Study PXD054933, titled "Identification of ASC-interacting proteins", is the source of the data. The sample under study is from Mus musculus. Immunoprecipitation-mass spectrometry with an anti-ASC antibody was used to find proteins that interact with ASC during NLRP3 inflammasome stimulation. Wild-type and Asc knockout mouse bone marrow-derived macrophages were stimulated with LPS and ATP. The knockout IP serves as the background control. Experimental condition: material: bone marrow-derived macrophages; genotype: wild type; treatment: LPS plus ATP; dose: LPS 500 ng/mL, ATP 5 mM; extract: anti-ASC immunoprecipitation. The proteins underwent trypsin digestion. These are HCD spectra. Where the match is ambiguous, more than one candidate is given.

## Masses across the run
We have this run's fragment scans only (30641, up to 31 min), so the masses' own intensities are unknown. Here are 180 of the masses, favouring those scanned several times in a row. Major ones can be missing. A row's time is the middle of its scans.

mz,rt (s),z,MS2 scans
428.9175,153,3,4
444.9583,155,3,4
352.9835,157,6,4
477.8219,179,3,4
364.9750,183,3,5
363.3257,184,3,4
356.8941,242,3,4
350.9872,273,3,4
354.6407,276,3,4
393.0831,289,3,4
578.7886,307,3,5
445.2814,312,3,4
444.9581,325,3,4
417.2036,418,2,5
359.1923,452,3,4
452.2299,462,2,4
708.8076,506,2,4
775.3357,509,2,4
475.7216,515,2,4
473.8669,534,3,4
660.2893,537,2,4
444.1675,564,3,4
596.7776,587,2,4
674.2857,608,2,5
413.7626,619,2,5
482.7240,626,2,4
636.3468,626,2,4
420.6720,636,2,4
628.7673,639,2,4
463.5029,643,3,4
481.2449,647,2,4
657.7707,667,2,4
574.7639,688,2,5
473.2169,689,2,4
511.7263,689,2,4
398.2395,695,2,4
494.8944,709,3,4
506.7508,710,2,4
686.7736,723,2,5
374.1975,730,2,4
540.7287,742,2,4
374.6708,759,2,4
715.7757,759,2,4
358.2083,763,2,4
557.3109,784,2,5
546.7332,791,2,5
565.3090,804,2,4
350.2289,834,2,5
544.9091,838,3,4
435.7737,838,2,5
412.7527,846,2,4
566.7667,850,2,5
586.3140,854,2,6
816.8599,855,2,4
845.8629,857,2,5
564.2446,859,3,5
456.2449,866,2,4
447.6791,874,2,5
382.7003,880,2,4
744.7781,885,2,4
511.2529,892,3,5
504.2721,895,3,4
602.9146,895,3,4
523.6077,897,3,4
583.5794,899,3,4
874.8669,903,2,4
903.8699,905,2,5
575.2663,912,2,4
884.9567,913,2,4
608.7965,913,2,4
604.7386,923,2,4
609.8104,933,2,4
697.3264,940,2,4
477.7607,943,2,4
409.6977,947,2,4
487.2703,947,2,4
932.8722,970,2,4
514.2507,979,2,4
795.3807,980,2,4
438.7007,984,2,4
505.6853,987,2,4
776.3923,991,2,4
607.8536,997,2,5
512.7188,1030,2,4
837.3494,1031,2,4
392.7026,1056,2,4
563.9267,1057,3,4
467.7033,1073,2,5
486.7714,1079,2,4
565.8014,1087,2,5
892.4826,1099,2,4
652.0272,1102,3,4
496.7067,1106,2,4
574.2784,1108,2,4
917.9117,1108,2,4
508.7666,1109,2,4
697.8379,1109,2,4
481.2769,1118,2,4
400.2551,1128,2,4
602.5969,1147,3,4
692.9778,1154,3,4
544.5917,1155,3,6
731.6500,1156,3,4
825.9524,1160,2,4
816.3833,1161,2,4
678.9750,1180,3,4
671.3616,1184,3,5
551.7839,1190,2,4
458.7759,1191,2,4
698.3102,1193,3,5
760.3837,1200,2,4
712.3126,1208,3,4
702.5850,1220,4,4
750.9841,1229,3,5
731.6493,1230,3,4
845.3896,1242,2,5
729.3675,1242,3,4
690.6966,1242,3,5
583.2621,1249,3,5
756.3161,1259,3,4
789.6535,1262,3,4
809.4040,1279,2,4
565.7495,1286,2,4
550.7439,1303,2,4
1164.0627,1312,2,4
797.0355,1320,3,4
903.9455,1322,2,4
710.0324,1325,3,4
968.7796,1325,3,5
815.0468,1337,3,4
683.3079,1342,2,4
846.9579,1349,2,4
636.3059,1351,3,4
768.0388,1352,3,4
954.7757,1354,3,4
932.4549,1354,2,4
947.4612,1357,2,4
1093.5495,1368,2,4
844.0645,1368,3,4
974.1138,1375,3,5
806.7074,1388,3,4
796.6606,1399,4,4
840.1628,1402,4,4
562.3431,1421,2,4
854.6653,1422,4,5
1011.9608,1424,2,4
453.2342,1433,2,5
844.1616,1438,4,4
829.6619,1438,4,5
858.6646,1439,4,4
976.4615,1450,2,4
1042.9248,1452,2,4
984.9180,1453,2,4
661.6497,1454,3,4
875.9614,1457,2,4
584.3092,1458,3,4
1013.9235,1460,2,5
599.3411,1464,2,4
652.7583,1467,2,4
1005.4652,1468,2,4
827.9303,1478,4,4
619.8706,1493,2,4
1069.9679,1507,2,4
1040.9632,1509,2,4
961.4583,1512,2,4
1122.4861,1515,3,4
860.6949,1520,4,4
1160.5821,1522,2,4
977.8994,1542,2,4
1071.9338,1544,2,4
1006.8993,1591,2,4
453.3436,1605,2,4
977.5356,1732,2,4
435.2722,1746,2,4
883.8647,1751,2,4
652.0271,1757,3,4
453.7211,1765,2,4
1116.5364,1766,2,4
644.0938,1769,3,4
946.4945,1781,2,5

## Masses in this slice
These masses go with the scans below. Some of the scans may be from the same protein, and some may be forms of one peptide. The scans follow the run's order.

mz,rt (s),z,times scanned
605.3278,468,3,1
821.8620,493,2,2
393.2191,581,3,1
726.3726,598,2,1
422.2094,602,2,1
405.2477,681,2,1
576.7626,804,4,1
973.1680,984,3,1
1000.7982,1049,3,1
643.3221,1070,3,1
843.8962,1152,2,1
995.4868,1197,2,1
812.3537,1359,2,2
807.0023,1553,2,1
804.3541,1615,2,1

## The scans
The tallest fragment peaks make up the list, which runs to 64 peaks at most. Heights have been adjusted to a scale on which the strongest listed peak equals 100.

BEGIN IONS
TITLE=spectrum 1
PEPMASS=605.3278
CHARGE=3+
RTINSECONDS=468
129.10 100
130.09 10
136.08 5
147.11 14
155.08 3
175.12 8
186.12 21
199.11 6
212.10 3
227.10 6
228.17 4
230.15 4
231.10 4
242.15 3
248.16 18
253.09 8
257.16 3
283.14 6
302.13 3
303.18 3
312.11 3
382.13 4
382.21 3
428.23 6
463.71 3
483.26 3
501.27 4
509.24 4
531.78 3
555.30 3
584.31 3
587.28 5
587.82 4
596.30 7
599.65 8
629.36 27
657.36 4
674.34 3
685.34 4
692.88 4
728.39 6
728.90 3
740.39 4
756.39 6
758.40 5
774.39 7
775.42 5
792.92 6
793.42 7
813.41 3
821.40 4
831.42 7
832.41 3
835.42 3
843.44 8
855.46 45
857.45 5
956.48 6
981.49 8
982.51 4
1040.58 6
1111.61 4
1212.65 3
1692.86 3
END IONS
Best candidate: KTEAATTAGKPEPNAVTK
Confidence in the match: confident
Protein: Microtubule-associated protein 4 (Map4, P27546)
Identified fragments:
- 129.10: y1-H2O
- 130.09: y1-NH3
- 147.11: y1
- 186.12: int GK
- 199.11: int PE-CO
- 212.10: int PN
- 227.10: int PE
- 230.15: b2
- 231.10: int TE
- 248.16: y2
- 257.16: int AGK
- 283.14: int PNA
- 302.13: int TEA
- 382.21: int PNAV
- 428.23: y8++
- 483.26: b5-H2O
- 501.27: b5
- 509.24: int PEPNA
- 584.31: b6-H2O
- 599.65: parent-NH3+++
- 629.36: y6
- 657.36: y13++
- 692.88: y14++
- 728.39: y15++
- 740.39: y7-H2O
- 756.39: b8-H2O
- 758.40: y7
- 774.39: b8
- 792.92: y16++
- 793.42: y16++ iso1
- 813.41: b9-H2O
- 831.42: b9
- 843.44: y17++
- 855.46: y8
- 1040.58: y10
- 1111.61: y11
- 1212.65: y12

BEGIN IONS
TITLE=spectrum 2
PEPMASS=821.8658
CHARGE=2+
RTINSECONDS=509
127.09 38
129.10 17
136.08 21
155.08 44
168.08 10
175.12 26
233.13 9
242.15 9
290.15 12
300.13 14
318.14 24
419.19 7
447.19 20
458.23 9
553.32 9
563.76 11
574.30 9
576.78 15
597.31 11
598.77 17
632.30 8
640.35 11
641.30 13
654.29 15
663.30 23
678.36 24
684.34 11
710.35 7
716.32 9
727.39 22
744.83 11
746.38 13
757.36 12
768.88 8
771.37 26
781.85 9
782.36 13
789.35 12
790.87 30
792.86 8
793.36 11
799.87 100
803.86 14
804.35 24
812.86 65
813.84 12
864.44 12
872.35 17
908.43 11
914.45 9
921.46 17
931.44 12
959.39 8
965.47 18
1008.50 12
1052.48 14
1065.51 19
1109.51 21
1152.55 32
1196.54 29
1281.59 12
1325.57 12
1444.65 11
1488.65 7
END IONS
Best candidate: GPYESGSS(fo)HSSGLGHR
Confidence in the match: unlikely
Other possibilities: GPYESGSSHS(fo)SGLGHR - unlikely; GPYESGSSHSS(fo)GLGHR - unlikely
Positional isomers that this scan does not fully resolve.
Protein: Hornerin (HRNR, Q86YZ3, Homo sapiens), a common contaminant
Identified fragments (first sequence):
- 127.09: a2
- 136.08: Imm-Y
- 155.08: b2
- 175.12: y1
- 290.15: a3
- 300.13: b3-H2O
- 318.14: b3
- 419.19: a4
- 447.19: b4
- 598.77: y12++
- 654.29: y13-H2O++
- 663.30: y13++
- 744.83: y14++
- 793.36: y15++
- 812.86: parent-H2O++
- 965.47: y9
- 1052.48: y10
- 1109.51: y11
- 1196.54: y12
- 1325.57: y13
- 1488.65: y14

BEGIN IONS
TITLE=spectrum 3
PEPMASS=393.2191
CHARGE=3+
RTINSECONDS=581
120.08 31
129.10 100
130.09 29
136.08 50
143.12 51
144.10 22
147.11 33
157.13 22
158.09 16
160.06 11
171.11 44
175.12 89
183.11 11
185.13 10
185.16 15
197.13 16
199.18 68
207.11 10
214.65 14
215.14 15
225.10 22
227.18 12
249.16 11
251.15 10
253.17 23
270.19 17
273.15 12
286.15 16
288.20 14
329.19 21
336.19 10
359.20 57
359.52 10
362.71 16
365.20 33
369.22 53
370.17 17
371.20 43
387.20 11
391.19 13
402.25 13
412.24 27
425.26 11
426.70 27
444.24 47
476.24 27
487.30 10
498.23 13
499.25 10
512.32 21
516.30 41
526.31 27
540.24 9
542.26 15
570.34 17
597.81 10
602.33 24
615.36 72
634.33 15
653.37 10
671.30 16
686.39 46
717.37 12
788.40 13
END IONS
Best candidate: LIVAM(ox)M(ox)KPSR
Confidence in the match: confident
Protein: Annexin A5 (Anxa5, P48036)
Identified fragments:
- 158.09: y1-NH3
- 175.12: y1
- 199.18: a2
- 227.18: b2
- 359.20: y3
- 391.19: y6++
- 426.70: y7++
- 444.24: y8-CH4SO++
- 476.24: y8++
- 487.30: y4
- 526.31: b5-H2O
- 570.34: y5-CH4SO
- 634.33: y5
- 717.37: y6-CH4SO
- 788.40: y7-CH4SO

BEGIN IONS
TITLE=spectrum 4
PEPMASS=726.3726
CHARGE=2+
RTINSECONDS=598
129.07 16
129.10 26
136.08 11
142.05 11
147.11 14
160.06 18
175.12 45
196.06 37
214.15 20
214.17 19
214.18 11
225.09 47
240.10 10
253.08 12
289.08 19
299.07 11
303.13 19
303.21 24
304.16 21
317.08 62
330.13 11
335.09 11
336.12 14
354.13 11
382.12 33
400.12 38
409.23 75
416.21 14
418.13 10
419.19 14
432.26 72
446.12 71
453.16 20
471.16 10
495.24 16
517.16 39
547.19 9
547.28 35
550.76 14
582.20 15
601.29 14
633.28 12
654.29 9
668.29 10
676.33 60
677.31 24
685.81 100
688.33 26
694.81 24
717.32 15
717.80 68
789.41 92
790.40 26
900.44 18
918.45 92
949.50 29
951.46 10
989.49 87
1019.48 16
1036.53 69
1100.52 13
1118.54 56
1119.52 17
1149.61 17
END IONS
Best candidate: SSQISGQNLQPHR
Confidence in the match: confident
Protein: C-type lectin domain family 4 member E (Clec4e, Q9R0Q8)
Identified fragments:
- 175.12: y1
- 303.13: b3
- 409.23: y3
- 416.21: b4
- 688.33: b7
- 949.50: y8
- 1036.53: y9
- 1149.61: y10

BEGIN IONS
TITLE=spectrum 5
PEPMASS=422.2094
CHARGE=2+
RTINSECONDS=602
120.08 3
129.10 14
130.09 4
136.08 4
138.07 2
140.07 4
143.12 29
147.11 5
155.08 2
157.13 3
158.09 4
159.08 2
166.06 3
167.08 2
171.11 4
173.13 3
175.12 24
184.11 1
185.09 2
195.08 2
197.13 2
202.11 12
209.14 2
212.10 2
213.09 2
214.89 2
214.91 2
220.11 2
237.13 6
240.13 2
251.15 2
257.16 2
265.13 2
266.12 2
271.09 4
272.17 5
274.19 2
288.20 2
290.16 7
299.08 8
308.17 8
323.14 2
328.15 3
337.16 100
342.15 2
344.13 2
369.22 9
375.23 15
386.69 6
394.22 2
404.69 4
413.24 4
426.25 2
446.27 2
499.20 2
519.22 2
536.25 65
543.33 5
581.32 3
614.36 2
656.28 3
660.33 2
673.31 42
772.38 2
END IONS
Best candidate: AVHC[+58.0055]TVR
Confidence in the match: probable
Protein: Large ribosomal subunit protein uL5 (Rpl11, Q9CXW4)
Identified fragments:
- 143.12: a2
- 158.09: y1-NH3
- 171.11: b2
- 175.12: y1
- 209.14: int VH-CO
- 237.13: int VH
- 257.16: y2-NH3
- 271.09: int HC[+58.0055]-CO
- 274.19: y2
- 290.16: b3-H2O
- 299.08: int HC[+58.0055]
- 308.17: b3
- 328.15: y5-H2O++
- 337.16: y5++
- 375.23: y3
- 386.69: y6++
- 499.20: int VHC[+58.0055]T
- 519.22: y4-NH3
- 536.25: y4
- 656.28: y5-NH3
- 673.31: y5
- 772.38: y6

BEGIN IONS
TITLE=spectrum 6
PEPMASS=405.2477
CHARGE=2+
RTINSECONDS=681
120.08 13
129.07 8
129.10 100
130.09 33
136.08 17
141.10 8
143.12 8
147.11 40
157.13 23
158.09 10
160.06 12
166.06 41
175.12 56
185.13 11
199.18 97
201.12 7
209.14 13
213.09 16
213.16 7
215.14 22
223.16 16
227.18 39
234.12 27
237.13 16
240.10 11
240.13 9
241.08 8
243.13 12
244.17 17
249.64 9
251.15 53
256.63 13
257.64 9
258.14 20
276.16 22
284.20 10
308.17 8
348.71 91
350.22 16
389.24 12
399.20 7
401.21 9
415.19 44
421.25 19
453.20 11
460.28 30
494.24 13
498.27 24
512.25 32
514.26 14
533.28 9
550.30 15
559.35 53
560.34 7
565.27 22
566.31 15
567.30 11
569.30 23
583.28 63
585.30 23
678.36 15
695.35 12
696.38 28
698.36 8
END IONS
Best candidate: IHVALEK
Confidence in the match: confident
Protein: a variant or close relative of E3 ubiquitin-protein ligase TRIM21 (Trim21, Q62191)
Identified fragments:
- 129.10: y1-H2O
- 130.09: y1-NH3
- 147.11: y1
- 223.16: a2
- 251.15: b2
- 258.14: y2-H2O
- 276.16: y2
- 284.20: int VAL
- 308.17: int HVA
- 348.71: y6++
- 350.22: b3
- 389.24: y3
- 421.25: b4
- 460.28: y4
- 559.35: y5

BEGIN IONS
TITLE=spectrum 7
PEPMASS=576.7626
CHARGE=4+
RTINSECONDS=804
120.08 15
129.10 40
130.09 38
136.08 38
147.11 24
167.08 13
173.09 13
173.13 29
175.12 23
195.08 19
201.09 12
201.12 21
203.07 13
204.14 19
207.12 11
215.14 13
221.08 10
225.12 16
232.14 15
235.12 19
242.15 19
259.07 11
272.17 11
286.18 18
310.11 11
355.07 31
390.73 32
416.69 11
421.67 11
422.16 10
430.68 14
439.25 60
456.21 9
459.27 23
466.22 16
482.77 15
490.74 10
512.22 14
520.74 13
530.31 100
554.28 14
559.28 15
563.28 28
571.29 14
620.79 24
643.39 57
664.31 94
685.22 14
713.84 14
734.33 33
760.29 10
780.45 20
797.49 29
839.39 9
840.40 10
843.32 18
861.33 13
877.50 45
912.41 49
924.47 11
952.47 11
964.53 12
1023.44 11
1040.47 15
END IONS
Best candidate: QM[+15.9949]EKDETVSDC[+58.0055]SPHIANIGR
Confidence in the match: probable
Protein: F-actin-capping protein subunit beta (Capzb, P47757)
Identified fragments:
- 173.13: int TV-CO
- 175.12: y1
- 201.12: int TV
- 203.07: int SD
- 207.12: int PH-CO
- 232.14: y2
- 235.12: int PH
- 259.07: b2-NH3
- 390.73: y7++
- 430.68: b7-H2O++
- 439.25: y8++
- 459.27: y4
- 482.77: y9++
- 530.31: y5
- 554.28: y10-H2O++
- 563.28: y10++
- 620.79: y11++
- 643.39: y6
- 664.31: y12++
- 713.84: y13++
- 760.29: b6-NH3
- 780.45: y7
- 861.33: b7-NH3
- 877.50: y8
- 964.53: y9

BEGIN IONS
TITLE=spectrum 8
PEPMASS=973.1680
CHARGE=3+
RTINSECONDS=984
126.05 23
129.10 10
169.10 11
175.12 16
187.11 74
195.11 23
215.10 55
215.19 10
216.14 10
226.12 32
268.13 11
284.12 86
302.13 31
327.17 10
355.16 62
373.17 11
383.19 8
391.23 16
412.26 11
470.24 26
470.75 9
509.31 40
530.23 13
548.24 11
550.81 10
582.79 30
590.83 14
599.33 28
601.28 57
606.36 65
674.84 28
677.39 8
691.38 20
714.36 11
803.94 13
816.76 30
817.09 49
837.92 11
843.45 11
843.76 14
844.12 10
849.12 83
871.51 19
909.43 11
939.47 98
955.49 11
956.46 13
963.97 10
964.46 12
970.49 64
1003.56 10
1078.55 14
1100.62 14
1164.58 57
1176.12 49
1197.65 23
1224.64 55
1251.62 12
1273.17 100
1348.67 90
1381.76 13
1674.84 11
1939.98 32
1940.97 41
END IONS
Best candidate: DVSAPPPVSKPPAPTQPSPQPQIPC[+58.0055]PAR
Confidence in the match: probable
Protein: Pyruvate dehydrogenase protein X component, mitochondrial (Pdhx, Q8BKZ9)
Identified fragments:
- 169.10: int AP
- 175.12: y1
- 187.11: a2
- 195.11: int PP
- 215.10: b2
- 216.14: int SK
- 226.12: int QP
- 284.12: b3-H2O
- 302.13: b3
- 327.17: int PTQ
- 355.16: b4-H2O
- 373.17: b4
- 412.26: int PVSK
- 470.24: y8++
- 509.31: int PPVSK
- 582.79: y10++
- 601.28: y5
- 606.36: int PPPVSK
- 674.84: y12++
- 714.36: y6
- 837.92: y15++
- 939.47: y8
- 970.49: y18++
- 1164.58: y10
- 1176.12: y22++
- 1224.64: y23++
- 1251.62: y11
- 1273.17: y24++
- 1348.67: y12
- 1674.84: y15
- 1939.98: y18
- 1940.97: y18 iso1

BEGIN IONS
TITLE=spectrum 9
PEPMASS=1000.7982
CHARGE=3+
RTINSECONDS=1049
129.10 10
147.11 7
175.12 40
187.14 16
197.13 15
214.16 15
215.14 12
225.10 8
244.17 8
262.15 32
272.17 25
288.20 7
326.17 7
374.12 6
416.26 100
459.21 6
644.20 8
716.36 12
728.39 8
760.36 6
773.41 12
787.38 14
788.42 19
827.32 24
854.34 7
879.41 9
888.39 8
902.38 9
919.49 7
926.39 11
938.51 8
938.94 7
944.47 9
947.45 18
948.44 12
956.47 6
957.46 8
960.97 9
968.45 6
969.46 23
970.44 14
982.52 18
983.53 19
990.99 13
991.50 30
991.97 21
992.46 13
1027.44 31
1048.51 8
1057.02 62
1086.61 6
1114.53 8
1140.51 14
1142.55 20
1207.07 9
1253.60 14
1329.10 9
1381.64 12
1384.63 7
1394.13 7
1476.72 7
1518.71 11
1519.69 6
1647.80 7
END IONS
Best candidate: LTEDEEGNPQLQQHQLITVTM(ox)S(fo)SDSR
Confidence in the match: unlikely
Other possibilities: LTEDEEGNPQLQQHQLITVTM(ox)SS(fo)DSR - unlikely; LTEDEEGNPQLQQHQLITVT(fo)M(ox)SSDSR - unlikely
Positional isomers that this scan does not fully resolve.
Protein: Pyruvate dehydrogenase protein X component, mitochondrial (Pdhx, Q8BKZ9)
Identified fragments (first sequence):
- 175.12: y1
- 187.14: a2
- 197.13: b2-H2O
- 215.14: b2
- 262.15: y2
- 326.17: b3-H2O
- 374.12: int EDE
- 459.21: b4
- 827.32: y7
- 879.41: y15-NH3++
- 926.39: y8
- 944.47: y16++
- 1027.44: y9
- 1048.51: y18-NH3++
- 1057.02: y18++
- 1140.51: y10
- 1142.55: y20++
- 1207.07: y21++
- 1253.60: y11
- 1329.10: y23++
- 1384.63: y24-H2O++
- 1518.71: y13

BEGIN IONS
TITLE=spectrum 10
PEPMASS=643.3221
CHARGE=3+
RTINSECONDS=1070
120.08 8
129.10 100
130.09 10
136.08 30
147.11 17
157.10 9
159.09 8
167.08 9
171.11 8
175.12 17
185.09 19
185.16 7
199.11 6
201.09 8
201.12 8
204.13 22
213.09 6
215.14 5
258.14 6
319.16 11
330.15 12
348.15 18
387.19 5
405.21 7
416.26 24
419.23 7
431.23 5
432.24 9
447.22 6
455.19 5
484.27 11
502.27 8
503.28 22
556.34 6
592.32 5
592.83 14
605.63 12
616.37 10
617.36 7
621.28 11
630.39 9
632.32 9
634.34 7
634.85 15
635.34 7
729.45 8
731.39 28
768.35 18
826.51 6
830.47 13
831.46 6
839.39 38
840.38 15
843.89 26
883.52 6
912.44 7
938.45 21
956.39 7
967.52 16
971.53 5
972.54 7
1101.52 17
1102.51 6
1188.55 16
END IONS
Best candidate: IKGC[+58.0055]WDSIHVVEVQEK
Confidence in the match: probable
Protein: F-actin-capping protein subunit beta (Capzb, P47757)
Identified fragments:
- 129.10: y1-H2O
- 130.09: y1-NH3
- 147.11: y1
- 159.09: Imm-W
- 258.14: y2-H2O
- 387.19: y3-NH3
- 484.27: y8++
- 503.28: y4
- 605.63: y15+++
- 632.32: y5
- 731.39: y6
- 830.47: y7
- 843.89: y14++
- 967.52: y8

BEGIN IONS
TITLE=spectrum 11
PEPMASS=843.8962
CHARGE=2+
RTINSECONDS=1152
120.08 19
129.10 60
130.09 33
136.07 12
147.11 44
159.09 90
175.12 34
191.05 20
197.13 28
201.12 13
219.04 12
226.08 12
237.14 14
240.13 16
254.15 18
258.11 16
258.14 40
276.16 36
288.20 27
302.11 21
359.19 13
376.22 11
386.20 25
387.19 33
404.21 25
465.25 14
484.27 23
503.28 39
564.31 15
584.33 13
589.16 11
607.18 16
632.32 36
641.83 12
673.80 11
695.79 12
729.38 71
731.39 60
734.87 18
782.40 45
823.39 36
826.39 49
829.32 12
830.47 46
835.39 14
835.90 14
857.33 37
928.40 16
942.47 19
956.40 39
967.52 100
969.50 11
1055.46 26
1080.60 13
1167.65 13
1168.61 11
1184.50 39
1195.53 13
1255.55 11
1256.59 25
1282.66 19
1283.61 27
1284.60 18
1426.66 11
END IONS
Against scan 10, the neutral mass is about 241.17 Da lighter. Recurring here: that scan's y1, y4, y5, y6, y7, y8 and y8++.
Best candidate: GC[+58.0055]WDSIHVVEVQEK
Confidence in the match: probable
Protein: F-actin-capping protein subunit beta (Capzb, P47757)
Identified fragments:
- 129.10: y1-H2O
- 130.09: y1-NH3
- 147.11: y1
- 159.09: Imm-W
- 191.05: a2
- 201.12: int SI
- 219.04: b2
- 237.14: int HV
- 258.11: int QE
- 258.14: y2-H2O
- 276.16: y2
- 302.11: int WD
- 386.20: y3-H2O
- 387.19: y3-NH3
- 404.21: y3
- 465.25: int HVVE
- 484.27: y8++
- 503.28: y4
- 584.33: y10++
- 589.16: b5-H2O
- 607.18: b5
- 632.32: y5
- 641.83: y11++
- 731.39: y6
- 734.87: y12++
- 830.47: y7
- 835.39: parent-NH3++
- 857.33: b7
- 928.40: a8
- 956.40: b8
- 967.52: y8
- 1055.46: b9
- 1080.60: y9
- 1167.65: y10
- 1184.50: b10
- 1282.66: y11

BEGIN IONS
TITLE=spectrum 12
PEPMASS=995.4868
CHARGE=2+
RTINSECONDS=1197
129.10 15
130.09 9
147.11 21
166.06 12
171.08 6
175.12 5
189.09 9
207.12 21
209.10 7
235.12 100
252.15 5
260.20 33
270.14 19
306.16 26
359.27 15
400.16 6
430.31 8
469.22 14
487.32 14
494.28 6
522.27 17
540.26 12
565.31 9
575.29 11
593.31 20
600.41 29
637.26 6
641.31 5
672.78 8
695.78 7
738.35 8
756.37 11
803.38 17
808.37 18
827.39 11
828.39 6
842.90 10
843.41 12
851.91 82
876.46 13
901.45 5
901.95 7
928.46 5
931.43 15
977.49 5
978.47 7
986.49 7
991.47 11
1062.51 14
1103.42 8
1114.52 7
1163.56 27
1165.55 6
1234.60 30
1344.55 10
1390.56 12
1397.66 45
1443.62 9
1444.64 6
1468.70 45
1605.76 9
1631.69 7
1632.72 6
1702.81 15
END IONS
Best candidate: STVPHAYATADC[+58.0055]DLGAVLK
Confidence in the match: probable
Protein: Pyruvate dehydrogenase protein X component, mitochondrial (Pdhx, Q8BKZ9)
Identified fragments:
- 129.10: y1-H2O
- 130.09: y1-NH3
- 147.11: y1
- 171.08: b2-H2O
- 189.09: b2
- 207.12: int PH-CO
- 209.10: int HA
- 235.12: int PH
- 260.20: y2
- 270.14: b3-H2O
- 306.16: int PHA
- 359.27: y3
- 430.31: y4
- 469.22: int PHAY
- 487.32: y5
- 494.28: a5
- 522.27: b5
- 540.26: int PHAYA
- 565.31: a6
- 575.29: b6-H2O
- 593.31: b6
- 600.41: y6
- 641.31: int PHAYAT
- 695.78: b13++
- 738.35: b7-H2O
- 756.37: b7
- 803.38: y15++
- 842.90: y16-H2O++
- 843.41: y16-H2O++ iso1
- 851.91: y16++
- 901.45: y17++
- 901.95: y17++ iso1
- 928.46: b9
- 986.49: parent-H2O++
- 991.47: y9
- 1062.51: y10
- 1114.52: b11
- 1163.56: y11
- 1234.60: y12
- 1390.56: b13
- 1397.66: y13
- 1468.70: y14
- 1605.76: y15
- 1631.69: b16
- 1702.81: y16

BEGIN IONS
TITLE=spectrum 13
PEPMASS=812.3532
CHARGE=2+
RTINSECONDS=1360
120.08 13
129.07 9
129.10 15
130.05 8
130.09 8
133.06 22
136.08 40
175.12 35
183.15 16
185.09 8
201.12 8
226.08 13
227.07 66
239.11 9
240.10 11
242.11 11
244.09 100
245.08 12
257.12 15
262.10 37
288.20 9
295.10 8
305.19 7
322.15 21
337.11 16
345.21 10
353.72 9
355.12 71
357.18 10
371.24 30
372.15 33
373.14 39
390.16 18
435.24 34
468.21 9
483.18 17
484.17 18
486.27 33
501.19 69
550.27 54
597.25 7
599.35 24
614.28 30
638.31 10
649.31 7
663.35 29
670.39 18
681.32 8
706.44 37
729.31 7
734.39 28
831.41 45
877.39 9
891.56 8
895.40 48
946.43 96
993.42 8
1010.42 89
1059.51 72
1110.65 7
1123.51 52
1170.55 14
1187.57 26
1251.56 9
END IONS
Best candidate: [+42.0106]-SDQQLDC[+58.0055]ALDLM[+15.9949]R
Confidence in the match: probable
Protein: F-actin-capping protein subunit beta (Capzb, P47757)
Identified fragments:
- 130.05: b1
- 175.12: y1
- 227.07: b2-H2O
- 244.09: int DQ
- 245.08: b2
- 257.12: int QQ
- 322.15: y2
- 355.12: b3-H2O
- 357.18: int QLD
- 371.24: y3-CH4SO
- 372.15: int DQQ
- 373.14: b3
- 435.24: y3
- 483.18: b4-H2O
- 484.17: b4-NH3
- 486.27: y4-CH4SO
- 501.19: b4
- 550.27: y4
- 597.25: b5-NH3
- 599.35: y5-CH4SO
- 614.28: b5
- 663.35: y5
- 670.39: y6-CH4SO
- 681.32: y11-H2O++
- 729.31: b6
- 734.39: y6
- 831.41: y7-CH4SO
- 877.39: y7-H2O
- 895.40: y7
- 946.43: y8-CH4SO
- 1010.42: y8
- 1059.51: y9-CH4SO
- 1123.51: y9
- 1187.57: y10-CH4SO
- 1251.56: y10

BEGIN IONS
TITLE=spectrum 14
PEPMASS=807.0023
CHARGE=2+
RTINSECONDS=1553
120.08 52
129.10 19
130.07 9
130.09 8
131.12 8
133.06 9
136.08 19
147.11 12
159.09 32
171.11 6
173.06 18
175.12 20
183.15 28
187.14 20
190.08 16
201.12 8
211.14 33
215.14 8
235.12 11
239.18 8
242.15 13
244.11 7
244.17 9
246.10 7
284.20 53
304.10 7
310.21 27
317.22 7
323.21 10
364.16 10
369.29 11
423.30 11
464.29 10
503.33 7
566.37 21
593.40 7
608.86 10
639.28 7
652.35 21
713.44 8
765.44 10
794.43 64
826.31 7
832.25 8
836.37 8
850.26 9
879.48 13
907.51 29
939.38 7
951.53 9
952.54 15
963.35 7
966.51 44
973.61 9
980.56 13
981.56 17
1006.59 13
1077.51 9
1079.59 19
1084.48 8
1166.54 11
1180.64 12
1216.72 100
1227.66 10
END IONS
Best candidate: LGIIPLVLPLGSHQR
Confidence in the match: confident
Protein: Schlafen family member 5 (Slfn5, Q8CBA2)
Identified fragments:
- 171.11: b2
- 175.12: y1
- 284.20: b3
- 310.21: int PLV
- 423.30: int IPLV
- 608.86: y11++
- 713.44: y13-NH3++
- 794.43: y7
- 907.51: y8
- 1006.59: y9
- 1216.72: y11

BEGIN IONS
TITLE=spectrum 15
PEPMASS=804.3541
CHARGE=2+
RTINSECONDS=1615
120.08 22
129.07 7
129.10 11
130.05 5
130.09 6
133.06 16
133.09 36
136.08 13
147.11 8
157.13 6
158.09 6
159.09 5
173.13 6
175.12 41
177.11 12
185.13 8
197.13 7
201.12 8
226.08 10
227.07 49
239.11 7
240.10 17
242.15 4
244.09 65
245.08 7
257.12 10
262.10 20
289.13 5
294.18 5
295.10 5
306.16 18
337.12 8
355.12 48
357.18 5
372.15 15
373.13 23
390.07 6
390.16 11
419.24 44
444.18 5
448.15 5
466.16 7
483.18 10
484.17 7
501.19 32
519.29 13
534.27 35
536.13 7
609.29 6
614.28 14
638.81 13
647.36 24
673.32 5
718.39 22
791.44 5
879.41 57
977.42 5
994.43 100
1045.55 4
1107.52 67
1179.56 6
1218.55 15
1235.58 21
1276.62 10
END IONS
Relative to scan 13, the neutral mass is about 16.00 Da lighter. The peaks in common include that scan's b1, b2, b3, b4, b5 and y1. Moved by the same mass: that scan's y2 to 306.16, y3 to 419.24, y4 to 534.27, y5 to 647.36, y6 to 718.39.
Best candidate: [+42.0106]-SDQQLDC[+58.0055]ALDLMR
Confidence in the match: probable
Protein: F-actin-capping protein subunit beta (Capzb, P47757)
Identified fragments:
- 130.05: b1
- 157.13: int AL-CO
- 158.09: y1-NH3
- 175.12: y1
- 185.13: int AL
- 227.07: b2-H2O
- 242.15: int QL
- 244.09: int DQ
- 245.08: b2
- 257.12: int QQ
- 289.13: y2-NH3
- 306.16: y2
- 355.12: b3-H2O
- 357.18: int QLD
- 372.15: int DQQ
- 373.13: b3
- 419.24: y3
- 483.18: b4-H2O
- 484.17: b4-NH3
- 501.19: b4
- 534.27: y4
- 609.29: y10-H2O++
- 614.28: b5
- 647.36: y5
- 673.32: y11-H2O++
- 718.39: y6
- 879.41: y7
- 994.43: y8
- 1107.52: y9
- 1218.55: y10-NH3
- 1235.58: y10

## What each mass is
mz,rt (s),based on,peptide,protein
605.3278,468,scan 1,KTEAATTAGKPEPNAVTK,Map4
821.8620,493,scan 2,GPYESGSS(fo)HSSGLGHR (site uncertain),"HRNR of Homo sapiens, a contaminant"
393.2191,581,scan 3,LIVAM(ox)M(ox)KPSR,Anxa5
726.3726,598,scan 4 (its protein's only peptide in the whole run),SSQISGQNLQPHR,Clec4e (rests on one peptide)
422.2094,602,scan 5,AVHC[+58.0055]TVR,Rpl11
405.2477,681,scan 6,IHVALEK,a variant or close relative of Trim21
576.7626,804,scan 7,QM[+15.9949]EKDETVSDC[+58.0055]SPHIANIGR,Capzb
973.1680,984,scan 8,DVSAPPPVSKPPAPTQPSPQPQIPC[+58.0055]PAR,Pdhx
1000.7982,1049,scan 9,LTEDEEGNPQLQQHQLITVTM(ox)S(fo)SDSR (site uncertain),Pdhx
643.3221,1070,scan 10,IKGC[+58.0055]WDSIHVVEVQEK,Capzb
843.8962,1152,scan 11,GC[+58.0055]WDSIHVVEVQEK,Capzb
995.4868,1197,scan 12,STVPHAYATADC[+58.0055]DLGAVLK,Pdhx
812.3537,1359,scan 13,[+42.0106]-SDQQLDC[+58.0055]ALDLM[+15.9949]R,Capzb
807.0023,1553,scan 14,LGIIPLVLPLGSHQR,Slfn5
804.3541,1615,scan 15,[+42.0106]-SDQQLDC[+58.0055]ALDLMR,Capzb

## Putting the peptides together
- Scans 7, 10, 11, 13 and 15: 4 peptides of F-actin-capping protein subunit beta (Capzb, P47757). These scans cover residues 2-14, 144-159 and 196-215 of its 277 residues.
- Scans 8, 9 and 12: 3 peptides of Pyruvate dehydrogenase protein X component, mitochondrial (Pdhx, Q8BKZ9). These scans cover residues 146-173, 296-314 and 451-476 of its 501 residues.